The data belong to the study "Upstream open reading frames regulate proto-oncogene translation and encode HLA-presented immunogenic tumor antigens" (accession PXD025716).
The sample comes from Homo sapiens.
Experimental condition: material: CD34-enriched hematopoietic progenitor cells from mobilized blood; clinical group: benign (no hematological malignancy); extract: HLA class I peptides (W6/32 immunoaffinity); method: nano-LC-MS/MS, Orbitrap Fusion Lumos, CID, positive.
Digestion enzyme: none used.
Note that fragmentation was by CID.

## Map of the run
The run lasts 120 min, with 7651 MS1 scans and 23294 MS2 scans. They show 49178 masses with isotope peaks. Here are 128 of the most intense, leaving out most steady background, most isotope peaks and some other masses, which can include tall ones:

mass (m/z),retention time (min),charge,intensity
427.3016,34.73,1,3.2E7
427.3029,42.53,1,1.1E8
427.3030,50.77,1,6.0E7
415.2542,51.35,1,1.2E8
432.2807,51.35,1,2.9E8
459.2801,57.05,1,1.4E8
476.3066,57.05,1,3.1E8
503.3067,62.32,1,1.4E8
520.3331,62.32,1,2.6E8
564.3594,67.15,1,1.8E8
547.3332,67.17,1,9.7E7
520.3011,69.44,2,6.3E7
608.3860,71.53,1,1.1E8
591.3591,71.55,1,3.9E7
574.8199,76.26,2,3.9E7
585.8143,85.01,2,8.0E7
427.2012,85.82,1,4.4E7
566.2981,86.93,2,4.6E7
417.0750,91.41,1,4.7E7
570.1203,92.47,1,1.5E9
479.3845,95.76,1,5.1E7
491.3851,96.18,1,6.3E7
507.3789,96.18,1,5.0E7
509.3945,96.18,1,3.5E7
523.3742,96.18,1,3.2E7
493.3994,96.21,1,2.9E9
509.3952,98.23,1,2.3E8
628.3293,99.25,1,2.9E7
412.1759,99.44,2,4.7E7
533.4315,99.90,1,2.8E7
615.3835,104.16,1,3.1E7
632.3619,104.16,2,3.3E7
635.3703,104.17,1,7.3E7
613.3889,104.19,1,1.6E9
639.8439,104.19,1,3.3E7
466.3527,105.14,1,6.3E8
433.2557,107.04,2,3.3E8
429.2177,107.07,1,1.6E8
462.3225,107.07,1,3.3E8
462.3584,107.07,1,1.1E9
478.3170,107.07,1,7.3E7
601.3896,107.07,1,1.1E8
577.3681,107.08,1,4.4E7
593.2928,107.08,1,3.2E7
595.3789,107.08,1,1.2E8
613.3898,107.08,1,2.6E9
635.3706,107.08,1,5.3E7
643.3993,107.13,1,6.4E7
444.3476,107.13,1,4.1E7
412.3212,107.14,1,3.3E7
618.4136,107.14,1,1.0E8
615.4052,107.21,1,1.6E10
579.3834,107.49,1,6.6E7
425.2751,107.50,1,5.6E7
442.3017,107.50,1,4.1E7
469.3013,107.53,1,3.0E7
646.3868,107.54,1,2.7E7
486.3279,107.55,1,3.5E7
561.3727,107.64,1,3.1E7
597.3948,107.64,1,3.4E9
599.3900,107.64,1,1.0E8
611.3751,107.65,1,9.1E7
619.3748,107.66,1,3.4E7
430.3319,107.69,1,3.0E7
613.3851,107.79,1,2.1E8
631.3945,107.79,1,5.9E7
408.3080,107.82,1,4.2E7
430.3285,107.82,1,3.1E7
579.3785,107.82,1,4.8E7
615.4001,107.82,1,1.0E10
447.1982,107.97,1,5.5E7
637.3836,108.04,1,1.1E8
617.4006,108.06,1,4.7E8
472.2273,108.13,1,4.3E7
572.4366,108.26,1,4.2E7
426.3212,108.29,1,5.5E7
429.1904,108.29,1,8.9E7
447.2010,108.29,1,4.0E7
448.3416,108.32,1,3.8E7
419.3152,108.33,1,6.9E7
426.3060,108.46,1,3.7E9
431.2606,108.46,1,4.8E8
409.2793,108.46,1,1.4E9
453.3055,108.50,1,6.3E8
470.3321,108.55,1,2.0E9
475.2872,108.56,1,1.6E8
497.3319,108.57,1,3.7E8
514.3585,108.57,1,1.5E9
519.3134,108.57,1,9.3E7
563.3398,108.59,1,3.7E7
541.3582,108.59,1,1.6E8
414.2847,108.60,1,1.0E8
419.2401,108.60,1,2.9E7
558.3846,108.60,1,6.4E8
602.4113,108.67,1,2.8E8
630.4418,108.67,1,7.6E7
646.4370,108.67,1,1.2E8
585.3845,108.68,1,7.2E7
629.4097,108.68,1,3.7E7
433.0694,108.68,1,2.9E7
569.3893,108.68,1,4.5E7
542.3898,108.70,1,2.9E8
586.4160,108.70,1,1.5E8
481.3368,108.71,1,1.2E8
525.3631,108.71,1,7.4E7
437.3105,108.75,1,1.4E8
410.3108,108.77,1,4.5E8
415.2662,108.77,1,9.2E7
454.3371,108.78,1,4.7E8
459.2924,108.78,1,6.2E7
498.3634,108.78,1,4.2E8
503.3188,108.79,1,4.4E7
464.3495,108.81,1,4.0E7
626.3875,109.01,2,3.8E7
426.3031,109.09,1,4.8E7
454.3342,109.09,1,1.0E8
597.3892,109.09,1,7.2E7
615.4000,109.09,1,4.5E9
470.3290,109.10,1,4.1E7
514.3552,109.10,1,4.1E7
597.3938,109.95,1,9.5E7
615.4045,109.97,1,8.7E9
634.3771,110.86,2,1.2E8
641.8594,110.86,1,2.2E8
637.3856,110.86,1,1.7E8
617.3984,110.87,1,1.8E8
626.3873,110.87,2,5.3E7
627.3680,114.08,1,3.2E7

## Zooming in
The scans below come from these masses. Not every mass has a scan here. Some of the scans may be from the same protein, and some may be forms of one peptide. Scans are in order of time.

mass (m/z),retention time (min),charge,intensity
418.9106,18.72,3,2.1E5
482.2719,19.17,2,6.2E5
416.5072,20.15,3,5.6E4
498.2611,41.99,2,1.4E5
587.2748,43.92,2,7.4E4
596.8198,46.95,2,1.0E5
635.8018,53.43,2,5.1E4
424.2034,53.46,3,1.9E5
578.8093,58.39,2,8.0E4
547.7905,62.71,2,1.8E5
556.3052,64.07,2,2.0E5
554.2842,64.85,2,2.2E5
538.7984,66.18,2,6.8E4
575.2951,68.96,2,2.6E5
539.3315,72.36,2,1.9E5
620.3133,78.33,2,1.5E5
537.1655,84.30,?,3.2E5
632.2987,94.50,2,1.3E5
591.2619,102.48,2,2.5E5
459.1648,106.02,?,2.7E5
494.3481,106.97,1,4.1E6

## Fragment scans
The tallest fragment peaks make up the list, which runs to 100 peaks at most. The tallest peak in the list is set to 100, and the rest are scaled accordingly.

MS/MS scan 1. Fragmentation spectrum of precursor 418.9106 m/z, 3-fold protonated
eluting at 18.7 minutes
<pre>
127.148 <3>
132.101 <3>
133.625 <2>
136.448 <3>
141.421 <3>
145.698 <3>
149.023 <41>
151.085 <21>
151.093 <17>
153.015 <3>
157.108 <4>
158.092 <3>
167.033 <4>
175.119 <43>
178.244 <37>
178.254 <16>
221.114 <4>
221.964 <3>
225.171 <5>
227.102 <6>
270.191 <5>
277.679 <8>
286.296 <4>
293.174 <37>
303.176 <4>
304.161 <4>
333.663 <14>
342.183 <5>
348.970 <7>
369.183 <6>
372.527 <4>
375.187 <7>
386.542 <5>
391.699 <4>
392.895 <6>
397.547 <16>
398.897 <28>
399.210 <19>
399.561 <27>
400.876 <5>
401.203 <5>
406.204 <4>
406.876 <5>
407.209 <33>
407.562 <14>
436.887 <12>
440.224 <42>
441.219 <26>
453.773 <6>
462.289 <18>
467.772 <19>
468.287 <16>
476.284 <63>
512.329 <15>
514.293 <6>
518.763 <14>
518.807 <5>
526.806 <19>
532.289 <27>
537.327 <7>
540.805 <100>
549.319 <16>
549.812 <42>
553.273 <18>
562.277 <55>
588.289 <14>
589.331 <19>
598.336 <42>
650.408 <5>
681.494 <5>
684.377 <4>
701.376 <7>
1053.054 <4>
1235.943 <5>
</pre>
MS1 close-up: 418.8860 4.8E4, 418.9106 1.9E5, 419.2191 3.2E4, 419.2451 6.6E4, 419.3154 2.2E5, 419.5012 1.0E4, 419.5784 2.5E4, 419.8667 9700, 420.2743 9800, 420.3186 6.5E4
Top candidate: RLQRLFHER
Certainty: 99%
Protein: Unconventional myosin-XVIIIa (MYO18A, Q92614)
Explained peaks: b8(2+) = 540.81 | b7(2+) = 476.28 | y1 = 175.12 | y8(2+) = 549.81 | b8-NH3(2+) = 532.29 | y3 = 441.22 | b7-NH3(2+) = 467.77 | y4 = 588.29 | b4(2+) = 277.68 | b4-NH3 = 537.33 | y5 = 701.38 | b2 = 270.19 | b5-NH3 = 650.41 | y5-H2O(2+) = 342.18 | y3(2+) = 221.11 | y1-H2O = 157.11 | y2 = 304.16 | y1-NH3 = 158.09

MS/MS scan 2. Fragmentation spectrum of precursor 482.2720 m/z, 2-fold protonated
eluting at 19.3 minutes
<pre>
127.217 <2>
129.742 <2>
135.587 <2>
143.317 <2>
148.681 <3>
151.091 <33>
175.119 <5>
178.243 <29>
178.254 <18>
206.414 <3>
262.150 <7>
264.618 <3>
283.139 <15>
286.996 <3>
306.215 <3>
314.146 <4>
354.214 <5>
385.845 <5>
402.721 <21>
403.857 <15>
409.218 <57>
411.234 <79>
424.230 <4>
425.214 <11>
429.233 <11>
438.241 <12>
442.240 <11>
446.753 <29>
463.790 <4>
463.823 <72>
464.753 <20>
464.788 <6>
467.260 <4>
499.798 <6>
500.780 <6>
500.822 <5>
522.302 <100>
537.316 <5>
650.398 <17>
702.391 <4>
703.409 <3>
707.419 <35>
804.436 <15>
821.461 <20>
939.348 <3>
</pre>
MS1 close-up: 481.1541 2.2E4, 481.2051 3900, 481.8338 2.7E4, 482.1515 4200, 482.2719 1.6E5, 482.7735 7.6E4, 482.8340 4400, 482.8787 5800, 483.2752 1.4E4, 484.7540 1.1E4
Top candidate: AANGKLFSR
Certainty: 99%
Protein: Protein TESPA1 (TESPA1, A2RU30)
Explained peaks: y4 = 522.30 | y7(2+) = 411.23 | y3 = 409.22 | y6 = 707.42 | y8(2+) = 446.75 | y7-NH3(2+) = 402.72 | y7 = 821.46 | y5 = 650.40 | y7-NH3 = 804.44 | y8-NH3(2+) = 438.24 | b5-NH3 = 425.21 | b5 = 442.24 | y2 = 262.15 | y6(2+) = 354.21 | b6-H2O = 537.32 | y1 = 175.12 | b5-H2O = 424.23 | b7 = 702.39 | b4 = 314.15

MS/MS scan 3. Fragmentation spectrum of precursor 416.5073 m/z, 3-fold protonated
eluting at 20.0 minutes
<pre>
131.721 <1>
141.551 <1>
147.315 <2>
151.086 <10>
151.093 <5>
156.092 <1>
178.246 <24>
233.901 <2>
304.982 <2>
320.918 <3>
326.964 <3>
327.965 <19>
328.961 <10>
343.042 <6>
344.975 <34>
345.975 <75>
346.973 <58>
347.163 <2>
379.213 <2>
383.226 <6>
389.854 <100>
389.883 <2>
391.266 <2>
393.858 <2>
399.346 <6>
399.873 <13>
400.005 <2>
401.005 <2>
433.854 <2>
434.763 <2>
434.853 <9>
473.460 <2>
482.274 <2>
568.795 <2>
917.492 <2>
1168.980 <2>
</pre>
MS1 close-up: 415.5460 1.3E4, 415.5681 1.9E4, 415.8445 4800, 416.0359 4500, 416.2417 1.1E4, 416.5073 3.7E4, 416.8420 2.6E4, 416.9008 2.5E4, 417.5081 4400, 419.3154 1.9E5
Top candidate: not identified

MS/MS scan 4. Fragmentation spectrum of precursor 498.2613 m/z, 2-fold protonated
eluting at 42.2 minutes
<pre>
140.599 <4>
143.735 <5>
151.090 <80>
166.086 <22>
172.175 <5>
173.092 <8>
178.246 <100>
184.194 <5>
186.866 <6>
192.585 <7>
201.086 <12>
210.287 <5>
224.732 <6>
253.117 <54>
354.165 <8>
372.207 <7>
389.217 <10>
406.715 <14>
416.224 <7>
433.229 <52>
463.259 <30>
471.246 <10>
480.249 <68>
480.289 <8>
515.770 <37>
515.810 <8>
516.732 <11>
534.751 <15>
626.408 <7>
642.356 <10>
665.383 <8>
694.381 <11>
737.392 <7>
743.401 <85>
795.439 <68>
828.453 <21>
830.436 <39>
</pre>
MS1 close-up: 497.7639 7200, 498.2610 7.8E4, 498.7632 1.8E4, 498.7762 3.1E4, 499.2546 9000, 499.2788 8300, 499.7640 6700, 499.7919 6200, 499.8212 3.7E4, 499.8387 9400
Top candidate: AETARLTSF
Certainty: 99%
Protein: T-complex protein 1 subunit beta (CCT2, P78371)
Explained peaks: b7 = 743.40 | y7 = 795.44 | y2 = 253.12 | b8 = 830.44 | y1 = 166.09 | b8-H2O(2+) = 406.72 | b2 = 201.09 | y6 = 694.38 | y7-H2O(2+) = 389.22 | b6 = 642.36 | y3 = 354.17 | a2 = 173.09 | b7(2+) = 372.21

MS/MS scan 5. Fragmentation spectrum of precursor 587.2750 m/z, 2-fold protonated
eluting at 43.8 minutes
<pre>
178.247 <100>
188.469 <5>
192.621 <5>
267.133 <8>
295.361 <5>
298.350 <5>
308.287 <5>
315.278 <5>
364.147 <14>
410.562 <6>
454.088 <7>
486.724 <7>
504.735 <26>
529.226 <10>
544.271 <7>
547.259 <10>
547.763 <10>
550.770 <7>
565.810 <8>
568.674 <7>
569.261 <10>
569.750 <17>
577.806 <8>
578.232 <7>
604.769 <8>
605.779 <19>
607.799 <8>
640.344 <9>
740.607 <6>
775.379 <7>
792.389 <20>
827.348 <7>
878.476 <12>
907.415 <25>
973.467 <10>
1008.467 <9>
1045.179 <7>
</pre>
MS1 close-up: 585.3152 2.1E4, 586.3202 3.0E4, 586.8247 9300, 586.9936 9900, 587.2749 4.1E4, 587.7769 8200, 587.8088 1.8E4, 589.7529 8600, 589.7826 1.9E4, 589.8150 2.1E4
Top candidate: AEKNTTFDTF
Certainty: 99%
Protein: ATP-dependent RNA helicase DHX8 (DHX8, Q14562)
Explained peaks: b9(2+) = 504.74 | b8 = 907.42 | b7 = 792.39 | y3-H2O = 364.15 | y8 = 973.47 | y4 = 529.23 | b9 = 1008.47 | y2 = 267.13 | b5 = 544.27 | y7-H2O = 827.35

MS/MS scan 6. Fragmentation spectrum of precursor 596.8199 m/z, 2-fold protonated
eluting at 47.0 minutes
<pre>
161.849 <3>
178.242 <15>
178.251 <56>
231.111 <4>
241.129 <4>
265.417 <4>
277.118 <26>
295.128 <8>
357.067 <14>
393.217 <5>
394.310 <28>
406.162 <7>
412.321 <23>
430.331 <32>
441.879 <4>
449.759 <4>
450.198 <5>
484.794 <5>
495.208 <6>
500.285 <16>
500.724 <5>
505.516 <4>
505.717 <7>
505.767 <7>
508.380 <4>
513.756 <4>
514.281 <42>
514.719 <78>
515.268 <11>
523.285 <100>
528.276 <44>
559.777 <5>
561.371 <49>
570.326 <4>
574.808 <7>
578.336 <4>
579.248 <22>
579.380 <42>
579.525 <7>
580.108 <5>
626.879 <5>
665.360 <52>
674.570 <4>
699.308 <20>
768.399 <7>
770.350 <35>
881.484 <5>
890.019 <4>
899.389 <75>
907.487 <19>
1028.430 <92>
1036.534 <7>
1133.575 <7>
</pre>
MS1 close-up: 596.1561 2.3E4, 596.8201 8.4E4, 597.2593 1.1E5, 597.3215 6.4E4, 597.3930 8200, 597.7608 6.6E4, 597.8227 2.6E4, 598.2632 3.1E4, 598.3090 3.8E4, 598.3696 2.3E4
Top candidate: RELETRLEF
Certainty: 99%
Protein: Unconventional myosin-XVIIIa (MYO18A, Q92614)
Explained peaks: y5 = 665.36 | b4 = 528.28 | b8(2+) = 514.28 | y2-H2O = 277.12 | y7 = 907.49 | a4 = 500.29 | y2 = 295.13 | b6-NH3 = 768.40 | b8-NH3(2+) = 505.77 | y8 = 1036.53 | b6(2+) = 393.22 | b7-NH3 = 881.48 | b7(2+) = 449.76
Probably mixed in: RYSEYAEEF (2+), giving y4 = 495.21 | b5 = 699.31 | b6 = 770.35 | b7 = 899.39 | b8 = 1028.43

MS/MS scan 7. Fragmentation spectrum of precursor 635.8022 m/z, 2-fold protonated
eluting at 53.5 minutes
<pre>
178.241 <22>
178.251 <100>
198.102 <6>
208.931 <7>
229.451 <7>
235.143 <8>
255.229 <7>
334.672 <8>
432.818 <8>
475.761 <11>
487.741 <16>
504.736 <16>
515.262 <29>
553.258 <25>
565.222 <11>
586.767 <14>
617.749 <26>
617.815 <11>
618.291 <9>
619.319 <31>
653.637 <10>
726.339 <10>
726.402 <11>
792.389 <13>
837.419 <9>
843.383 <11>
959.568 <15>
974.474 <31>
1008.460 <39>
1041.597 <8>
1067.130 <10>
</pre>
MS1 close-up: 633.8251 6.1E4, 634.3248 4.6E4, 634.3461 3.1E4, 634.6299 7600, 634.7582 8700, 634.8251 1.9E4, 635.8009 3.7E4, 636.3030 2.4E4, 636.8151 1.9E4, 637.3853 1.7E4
Top candidate: VYSEKVMHMF
Certainty: 99%
Protein: Unconventional myosin-XVIIIa (MYO18A, Q92614)
Explained peaks: y8 = 1008.46 | b8 = 974.47 | b9(2+) = 553.26 | b8(2+) = 487.74 | y8(2+) = 504.74 | y6 = 792.39 | y4 = 565.22 | b7 = 837.42 | a2 = 235.14

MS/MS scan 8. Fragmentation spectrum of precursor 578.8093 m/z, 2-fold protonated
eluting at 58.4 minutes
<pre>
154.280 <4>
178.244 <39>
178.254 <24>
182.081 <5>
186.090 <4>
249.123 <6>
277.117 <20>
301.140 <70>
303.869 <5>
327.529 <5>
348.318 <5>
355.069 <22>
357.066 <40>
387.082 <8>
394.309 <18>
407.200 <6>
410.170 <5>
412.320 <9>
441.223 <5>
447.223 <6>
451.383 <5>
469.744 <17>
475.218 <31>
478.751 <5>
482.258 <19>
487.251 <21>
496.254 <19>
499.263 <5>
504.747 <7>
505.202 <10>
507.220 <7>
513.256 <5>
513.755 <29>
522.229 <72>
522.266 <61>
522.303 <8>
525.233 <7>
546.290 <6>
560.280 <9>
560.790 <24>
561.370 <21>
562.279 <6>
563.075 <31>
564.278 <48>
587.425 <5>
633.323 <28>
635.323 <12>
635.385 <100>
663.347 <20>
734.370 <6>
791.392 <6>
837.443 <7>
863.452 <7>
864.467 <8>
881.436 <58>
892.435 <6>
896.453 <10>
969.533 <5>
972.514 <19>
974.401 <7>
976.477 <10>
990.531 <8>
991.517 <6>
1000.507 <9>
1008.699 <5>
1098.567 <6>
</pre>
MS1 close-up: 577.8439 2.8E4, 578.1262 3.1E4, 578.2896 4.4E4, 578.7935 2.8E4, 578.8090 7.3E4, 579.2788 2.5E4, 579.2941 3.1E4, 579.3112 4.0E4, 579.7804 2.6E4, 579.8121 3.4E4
Top candidate: RYSDIFRSL
Certainty: 99%
Protein: GEM-interacting protein (GMIP, Q9P107)
Explained peaks: y5 = 635.39 | b4 = 522.23 | b7(2+) = 469.74 | b4-NH3 = 505.20 | y8 = 1000.51 | y4 = 522.30 | b8-NH3(2+) = 504.75 | y7 = 837.44 | b3 = 407.20 | b8(2+) = 513.26
Probably mixed in: FEFTPKPEY (2+), giving y1 = 182.08 | b2 = 277.12 | b4 = 525.23 | y5 = 633.32 | y6 = 734.37 | y7 = 881.44 | b8 = 976.48

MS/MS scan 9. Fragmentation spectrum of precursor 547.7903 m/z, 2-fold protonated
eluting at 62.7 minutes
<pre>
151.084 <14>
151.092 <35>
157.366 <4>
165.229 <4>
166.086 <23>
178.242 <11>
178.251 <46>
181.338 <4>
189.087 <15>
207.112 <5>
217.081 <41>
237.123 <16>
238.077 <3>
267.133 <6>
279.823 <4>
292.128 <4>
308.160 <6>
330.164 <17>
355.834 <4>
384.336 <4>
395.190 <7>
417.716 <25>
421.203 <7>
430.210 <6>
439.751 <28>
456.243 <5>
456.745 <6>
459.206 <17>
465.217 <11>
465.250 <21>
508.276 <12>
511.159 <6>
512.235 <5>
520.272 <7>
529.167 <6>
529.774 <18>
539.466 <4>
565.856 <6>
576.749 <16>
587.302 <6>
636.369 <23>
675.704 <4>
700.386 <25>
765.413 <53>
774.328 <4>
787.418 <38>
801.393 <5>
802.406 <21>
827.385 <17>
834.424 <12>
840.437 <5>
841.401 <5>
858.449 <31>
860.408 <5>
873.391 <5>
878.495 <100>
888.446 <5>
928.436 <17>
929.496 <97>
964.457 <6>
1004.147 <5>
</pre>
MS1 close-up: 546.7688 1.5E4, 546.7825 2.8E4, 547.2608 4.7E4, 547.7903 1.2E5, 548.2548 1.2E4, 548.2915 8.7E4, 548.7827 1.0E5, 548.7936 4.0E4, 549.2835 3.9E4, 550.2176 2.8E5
Top candidate: SEIEKLSAAF
Certainty: 99%
Protein: CDK5 regulatory subunit-associated protein 2 (CDK5RAP2, Q96SN8)
Explained peaks: y8 = 878.50 | b9 = 929.50 | y7 = 765.41 | b2 = 217.08 | b7 = 787.42 | b8 = 858.45 | y8(2+) = 439.75 | b6 = 700.39 | y1 = 166.09 | y6 = 636.37 | b9(2+) = 465.25 | b4 = 459.21 | b3 = 330.16 | y2 = 237.12 | a2 = 189.09 | y5 = 508.28 | y4 = 395.19 | y3 = 308.16 | b5 = 587.30 | b9-H2O(2+) = 456.24 | b8-H2O = 840.44

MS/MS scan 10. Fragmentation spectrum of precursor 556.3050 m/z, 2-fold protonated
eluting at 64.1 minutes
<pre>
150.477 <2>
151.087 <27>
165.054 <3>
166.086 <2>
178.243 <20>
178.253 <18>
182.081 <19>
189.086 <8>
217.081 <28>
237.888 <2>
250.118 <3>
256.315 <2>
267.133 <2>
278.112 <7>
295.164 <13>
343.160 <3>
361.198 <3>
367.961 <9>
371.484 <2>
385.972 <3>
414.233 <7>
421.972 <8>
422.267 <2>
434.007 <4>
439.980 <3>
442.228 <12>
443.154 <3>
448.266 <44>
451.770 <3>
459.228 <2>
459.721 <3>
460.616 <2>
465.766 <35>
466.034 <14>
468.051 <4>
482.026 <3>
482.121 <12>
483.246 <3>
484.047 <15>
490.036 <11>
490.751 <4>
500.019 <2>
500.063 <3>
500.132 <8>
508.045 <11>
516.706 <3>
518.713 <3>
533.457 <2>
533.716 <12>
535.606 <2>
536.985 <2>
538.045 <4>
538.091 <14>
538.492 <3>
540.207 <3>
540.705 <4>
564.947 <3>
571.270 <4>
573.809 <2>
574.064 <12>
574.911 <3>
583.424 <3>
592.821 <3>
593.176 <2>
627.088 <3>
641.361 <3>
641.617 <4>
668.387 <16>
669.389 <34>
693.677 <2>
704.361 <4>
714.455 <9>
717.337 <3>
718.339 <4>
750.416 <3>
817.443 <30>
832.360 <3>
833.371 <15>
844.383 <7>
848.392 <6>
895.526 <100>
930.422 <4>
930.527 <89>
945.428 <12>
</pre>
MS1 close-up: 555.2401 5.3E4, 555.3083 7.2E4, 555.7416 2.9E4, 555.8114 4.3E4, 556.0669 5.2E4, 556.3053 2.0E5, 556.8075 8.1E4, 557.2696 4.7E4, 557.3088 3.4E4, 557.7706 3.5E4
Top candidate: SEPKVYLLY
Certainty: 98%
Protein: Ubiquitin thioesterase OTUB1 (OTUB1, Q96FW1)
Explained peaks: y7 = 895.53 | b8 = 930.53 | y7(2+) = 448.27 | b8(2+) = 465.77 | b7 = 817.44 | b2 = 217.08 | y1 = 182.08 | y2 = 295.16 | b4 = 442.23 | int(PKVYLL) = 714.46 | a2 = 189.09 | a4 = 414.23 | b6 = 704.36

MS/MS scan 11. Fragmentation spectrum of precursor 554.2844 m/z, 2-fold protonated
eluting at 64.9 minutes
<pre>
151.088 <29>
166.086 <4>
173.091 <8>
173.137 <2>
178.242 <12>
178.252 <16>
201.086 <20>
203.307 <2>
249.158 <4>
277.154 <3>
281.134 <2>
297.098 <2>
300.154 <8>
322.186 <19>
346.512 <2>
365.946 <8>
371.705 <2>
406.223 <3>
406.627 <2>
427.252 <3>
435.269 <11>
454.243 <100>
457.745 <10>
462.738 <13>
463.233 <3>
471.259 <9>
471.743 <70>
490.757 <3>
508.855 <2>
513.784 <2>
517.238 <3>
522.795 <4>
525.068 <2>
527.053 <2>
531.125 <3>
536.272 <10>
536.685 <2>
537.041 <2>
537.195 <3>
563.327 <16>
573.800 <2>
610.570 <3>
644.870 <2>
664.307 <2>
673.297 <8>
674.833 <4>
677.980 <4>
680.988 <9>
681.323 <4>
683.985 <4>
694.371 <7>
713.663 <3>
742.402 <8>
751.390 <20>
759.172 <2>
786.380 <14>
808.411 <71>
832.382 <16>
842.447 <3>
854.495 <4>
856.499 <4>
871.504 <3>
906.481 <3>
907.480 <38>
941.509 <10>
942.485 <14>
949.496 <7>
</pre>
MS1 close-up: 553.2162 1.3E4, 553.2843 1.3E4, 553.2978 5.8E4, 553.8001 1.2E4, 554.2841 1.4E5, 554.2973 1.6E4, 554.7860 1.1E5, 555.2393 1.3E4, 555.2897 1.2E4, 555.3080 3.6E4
Top candidate: AEVGGMQLRF
Certainty: 99%
Protein: Deoxyuridine 5'-triphosphate nucleotidohydrolase, mitochondrial (DUT, P33316)
Explained peaks: y8(2+) = 454.24 | y7 = 808.41 | b9(2+) = 471.74 | y8 = 907.48 | y6 = 751.39 | b2 = 201.09 | y2 = 322.19 | y4 = 563.33 | b8 = 786.38 | b9 = 942.49 | b9-H2O(2+) = 462.74 | y3 = 435.27 | b7 = 673.30 | a2 = 173.09 | b3 = 300.15 | y5 = 694.37 | y1 = 166.09 | b9-NH3(2+) = 463.23

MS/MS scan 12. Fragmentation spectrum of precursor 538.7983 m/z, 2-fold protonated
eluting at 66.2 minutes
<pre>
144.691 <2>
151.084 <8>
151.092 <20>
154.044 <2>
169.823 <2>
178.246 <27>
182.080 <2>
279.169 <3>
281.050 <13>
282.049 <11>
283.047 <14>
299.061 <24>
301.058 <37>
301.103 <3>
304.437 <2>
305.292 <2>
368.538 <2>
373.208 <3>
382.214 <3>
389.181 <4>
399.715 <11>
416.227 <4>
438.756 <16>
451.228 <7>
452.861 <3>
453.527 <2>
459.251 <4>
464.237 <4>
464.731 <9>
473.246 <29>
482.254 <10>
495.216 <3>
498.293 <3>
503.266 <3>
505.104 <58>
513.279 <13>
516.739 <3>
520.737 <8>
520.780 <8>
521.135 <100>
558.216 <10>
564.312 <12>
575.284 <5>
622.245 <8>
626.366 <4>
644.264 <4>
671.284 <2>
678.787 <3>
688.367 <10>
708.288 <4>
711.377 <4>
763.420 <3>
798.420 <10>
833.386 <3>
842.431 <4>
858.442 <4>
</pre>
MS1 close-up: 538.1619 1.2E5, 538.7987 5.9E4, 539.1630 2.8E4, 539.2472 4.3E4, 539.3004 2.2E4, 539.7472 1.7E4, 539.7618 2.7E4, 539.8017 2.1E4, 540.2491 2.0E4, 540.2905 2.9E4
Top candidate: AEIHLPHFI
Certainty: 99%
Protein: Caspase recruitment domain-containing protein 8 (CARD8, Q9Y2G2)
Explained peaks: b8(2+) = 473.25 | y7(2+) = 438.76 | y4 = 513.28 | b5 = 564.31 | b7(2+) = 399.72 | b7 = 798.42 | b4 = 451.23 | y3 = 416.23 | y5 = 626.37 | y2 = 279.17 | y6 = 763.42 | y6(2+) = 382.21

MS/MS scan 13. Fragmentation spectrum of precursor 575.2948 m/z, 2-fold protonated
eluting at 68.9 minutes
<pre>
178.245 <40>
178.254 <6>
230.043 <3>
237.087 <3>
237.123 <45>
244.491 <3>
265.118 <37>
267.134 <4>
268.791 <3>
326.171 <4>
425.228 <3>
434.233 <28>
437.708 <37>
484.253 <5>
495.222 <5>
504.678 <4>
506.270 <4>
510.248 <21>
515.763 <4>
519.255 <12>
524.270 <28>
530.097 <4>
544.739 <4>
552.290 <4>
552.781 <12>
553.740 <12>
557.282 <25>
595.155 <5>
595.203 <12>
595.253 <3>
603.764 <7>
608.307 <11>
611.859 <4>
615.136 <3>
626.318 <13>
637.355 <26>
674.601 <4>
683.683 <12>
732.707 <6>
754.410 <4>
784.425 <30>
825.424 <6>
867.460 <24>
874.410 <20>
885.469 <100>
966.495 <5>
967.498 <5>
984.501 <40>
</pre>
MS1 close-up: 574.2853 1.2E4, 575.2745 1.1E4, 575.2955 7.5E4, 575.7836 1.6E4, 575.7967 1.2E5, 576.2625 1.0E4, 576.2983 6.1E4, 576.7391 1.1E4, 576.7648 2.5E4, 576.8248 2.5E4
Top candidate: TYTFLKETF
Certainty: 99%
Protein: Coiled-coil domain-containing protein 171 (CCDC171, Q6TFL3)
Explained peaks: y7 = 885.47 | a2 = 237.12 | b8 = 984.50 | b2 = 265.12 | y6 = 784.43 | y4 = 524.27 | y7-H2O(2+) = 434.23 | y5 = 637.36 | y7-H2O = 867.46 | b5 = 626.32 | b5-H2O = 608.31 | b8-H2O M+1 = 967.50 | b4-H2O = 495.22 | b8-H2O = 966.50 | y8-H2O(2+) = 515.76 | b6 = 754.41 | y2 = 267.13

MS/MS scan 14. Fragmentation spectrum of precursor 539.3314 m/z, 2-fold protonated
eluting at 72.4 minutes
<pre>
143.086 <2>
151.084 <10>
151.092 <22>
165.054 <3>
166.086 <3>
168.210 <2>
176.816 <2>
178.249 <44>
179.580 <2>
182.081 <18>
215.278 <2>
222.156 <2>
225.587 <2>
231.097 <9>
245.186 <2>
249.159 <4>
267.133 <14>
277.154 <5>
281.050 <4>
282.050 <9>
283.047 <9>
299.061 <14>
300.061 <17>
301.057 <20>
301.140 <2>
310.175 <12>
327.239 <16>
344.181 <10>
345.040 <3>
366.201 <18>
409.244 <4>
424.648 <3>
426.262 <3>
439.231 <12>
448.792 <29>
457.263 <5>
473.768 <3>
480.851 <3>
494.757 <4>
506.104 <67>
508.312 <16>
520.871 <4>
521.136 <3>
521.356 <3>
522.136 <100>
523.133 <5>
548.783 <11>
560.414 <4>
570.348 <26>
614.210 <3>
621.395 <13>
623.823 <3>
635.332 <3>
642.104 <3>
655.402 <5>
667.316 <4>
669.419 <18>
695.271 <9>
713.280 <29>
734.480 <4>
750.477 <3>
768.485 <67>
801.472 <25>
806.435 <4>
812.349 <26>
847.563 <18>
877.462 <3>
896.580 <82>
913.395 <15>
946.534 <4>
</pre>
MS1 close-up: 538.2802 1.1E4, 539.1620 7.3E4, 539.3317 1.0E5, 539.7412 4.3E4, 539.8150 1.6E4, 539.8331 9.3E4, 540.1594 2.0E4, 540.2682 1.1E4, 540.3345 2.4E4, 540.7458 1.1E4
Top candidate: TELLIVVKY
Certainty: 99%
Protein: Phosphatidylserine synthase 2 (PTDSS2, Q9BVG9)
Explained peaks: b8 = 896.58 | b7 = 768.49 | b8(2+) = 448.79 | b5 = 570.35 | y1 = 182.08 | y7 = 847.56 | b6 = 669.42 | int(VVK) = 327.24 | y4 = 508.31 | y5 = 621.40 | y2 = 310.18 | b3 = 344.18 | b2 = 231.10 | b4 = 457.26 | y6 = 734.48 | y3 = 409.24 | b7-H2O = 750.48

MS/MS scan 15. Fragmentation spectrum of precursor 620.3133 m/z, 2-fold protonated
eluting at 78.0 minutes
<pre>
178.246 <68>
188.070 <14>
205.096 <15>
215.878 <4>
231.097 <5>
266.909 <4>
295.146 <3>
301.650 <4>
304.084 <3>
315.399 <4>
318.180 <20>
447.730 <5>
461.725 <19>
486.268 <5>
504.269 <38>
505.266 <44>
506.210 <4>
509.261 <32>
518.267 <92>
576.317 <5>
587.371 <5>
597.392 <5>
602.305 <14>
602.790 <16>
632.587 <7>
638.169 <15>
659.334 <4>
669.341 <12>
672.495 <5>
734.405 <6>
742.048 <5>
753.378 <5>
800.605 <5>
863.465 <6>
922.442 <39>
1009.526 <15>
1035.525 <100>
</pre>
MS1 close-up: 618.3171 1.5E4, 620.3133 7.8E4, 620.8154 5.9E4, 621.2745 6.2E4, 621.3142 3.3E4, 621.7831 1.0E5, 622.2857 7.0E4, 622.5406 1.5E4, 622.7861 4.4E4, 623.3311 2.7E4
Top candidate: TEFQM[Oxidation]RLLW
Certainty: 99%
Protein: SH2 domain-containing protein 3C (SH2D3C, Q8N5H7) (or a close relative)
Explained peaks: b8 = 1035.53 | b8(2+) = 518.27 | y7(2+) = 505.27 | b7 = 922.44 | b8-H2O(2+) = 509.26 | y2 = 318.18 | b7(2+) = 461.73 | y7 = 1009.53 | y1 = 205.10 | y5 = 734.41 | b2 = 231.10

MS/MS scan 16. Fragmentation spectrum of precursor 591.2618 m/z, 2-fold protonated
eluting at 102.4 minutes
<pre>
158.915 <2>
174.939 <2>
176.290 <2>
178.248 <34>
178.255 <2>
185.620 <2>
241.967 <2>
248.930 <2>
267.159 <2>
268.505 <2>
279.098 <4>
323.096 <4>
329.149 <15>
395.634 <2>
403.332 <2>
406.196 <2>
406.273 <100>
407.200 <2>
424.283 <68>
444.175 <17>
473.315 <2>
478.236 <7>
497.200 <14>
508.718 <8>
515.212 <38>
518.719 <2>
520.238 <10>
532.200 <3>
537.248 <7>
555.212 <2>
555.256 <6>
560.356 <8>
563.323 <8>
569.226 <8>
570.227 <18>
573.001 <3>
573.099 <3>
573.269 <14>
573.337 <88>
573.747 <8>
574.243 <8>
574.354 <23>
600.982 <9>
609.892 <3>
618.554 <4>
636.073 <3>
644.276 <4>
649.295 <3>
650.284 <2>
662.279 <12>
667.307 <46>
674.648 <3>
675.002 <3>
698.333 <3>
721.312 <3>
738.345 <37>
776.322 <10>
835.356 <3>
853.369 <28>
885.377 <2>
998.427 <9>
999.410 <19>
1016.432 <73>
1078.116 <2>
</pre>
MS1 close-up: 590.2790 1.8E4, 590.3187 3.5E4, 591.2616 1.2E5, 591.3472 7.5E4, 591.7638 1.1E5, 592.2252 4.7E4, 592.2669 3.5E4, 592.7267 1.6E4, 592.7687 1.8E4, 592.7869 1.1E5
Top candidate: EYLNFADYF
Certainty: 99%
Protein: Coiled-coil domain-containing protein 82 (CCDC82, Q8N4S0)
Explained peaks: b8 = 1016.43 | b5 = 667.31 | y4 = 515.21 | b6 = 738.35 | b7 = 853.37 | b8-NH3 = 999.41 | y3 = 444.18 | y2 = 329.15 | y4-H2O = 497.20 | y5 = 662.28 | b4 = 520.24 | y6 = 776.32 | b8-H2O = 998.43 | int(DY) = 279.10 | y5-H2O = 644.28 | b5-H2O = 649.30 | b6-NH3 = 721.31 | b7-H2O = 835.36 | b5-NH3 = 650.28 | b3 = 406.20

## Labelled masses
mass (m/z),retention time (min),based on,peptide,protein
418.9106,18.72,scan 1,RLQRLFHER,MYO18A
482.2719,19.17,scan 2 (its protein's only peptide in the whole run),AANGKLFSR,TESPA1 (rests on one peptide)
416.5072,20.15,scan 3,unknown,-
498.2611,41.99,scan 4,AETARLTSF,CCT2
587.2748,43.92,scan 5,AEKNTTFDTF,DHX8
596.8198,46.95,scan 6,RELETRLEF,MYO18A
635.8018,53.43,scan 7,VYSEKVMHMF,MYO18A
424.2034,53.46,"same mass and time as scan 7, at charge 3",VYSEKVMHMF,MYO18A
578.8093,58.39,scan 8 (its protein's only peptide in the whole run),RYSDIFRSL,GMIP (rests on one peptide)
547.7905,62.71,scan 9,SEIEKLSAAF,CDK5RAP2
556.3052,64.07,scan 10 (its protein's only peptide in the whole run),SEPKVYLLY,OTUB1 (rests on one peptide)
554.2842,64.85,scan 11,AEVGGMQLRF,DUT
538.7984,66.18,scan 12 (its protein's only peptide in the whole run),AEIHLPHFI,CARD8 (rests on one peptide)
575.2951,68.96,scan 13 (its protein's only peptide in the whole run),TYTFLKETF,CCDC171 (rests on one peptide)
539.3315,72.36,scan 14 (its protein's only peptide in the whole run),TELLIVVKY,PTDSS2 (rests on one peptide)
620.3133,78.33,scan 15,TEFQM[Oxidation]RLLW,SH2D3C (or a close relative)
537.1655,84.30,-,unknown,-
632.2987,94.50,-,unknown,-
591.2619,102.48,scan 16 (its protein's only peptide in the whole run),EYLNFADYF,CCDC82 (rests on one peptide)
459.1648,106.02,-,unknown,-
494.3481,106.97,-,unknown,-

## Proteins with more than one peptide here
- Scans 1, 6 and 7: 3 peptides of Unconventional myosin-XVIIIa (MYO18A, Q92614). These scans cover residues 453-462, 818-826 and 1825-1833 of its 2054 residues.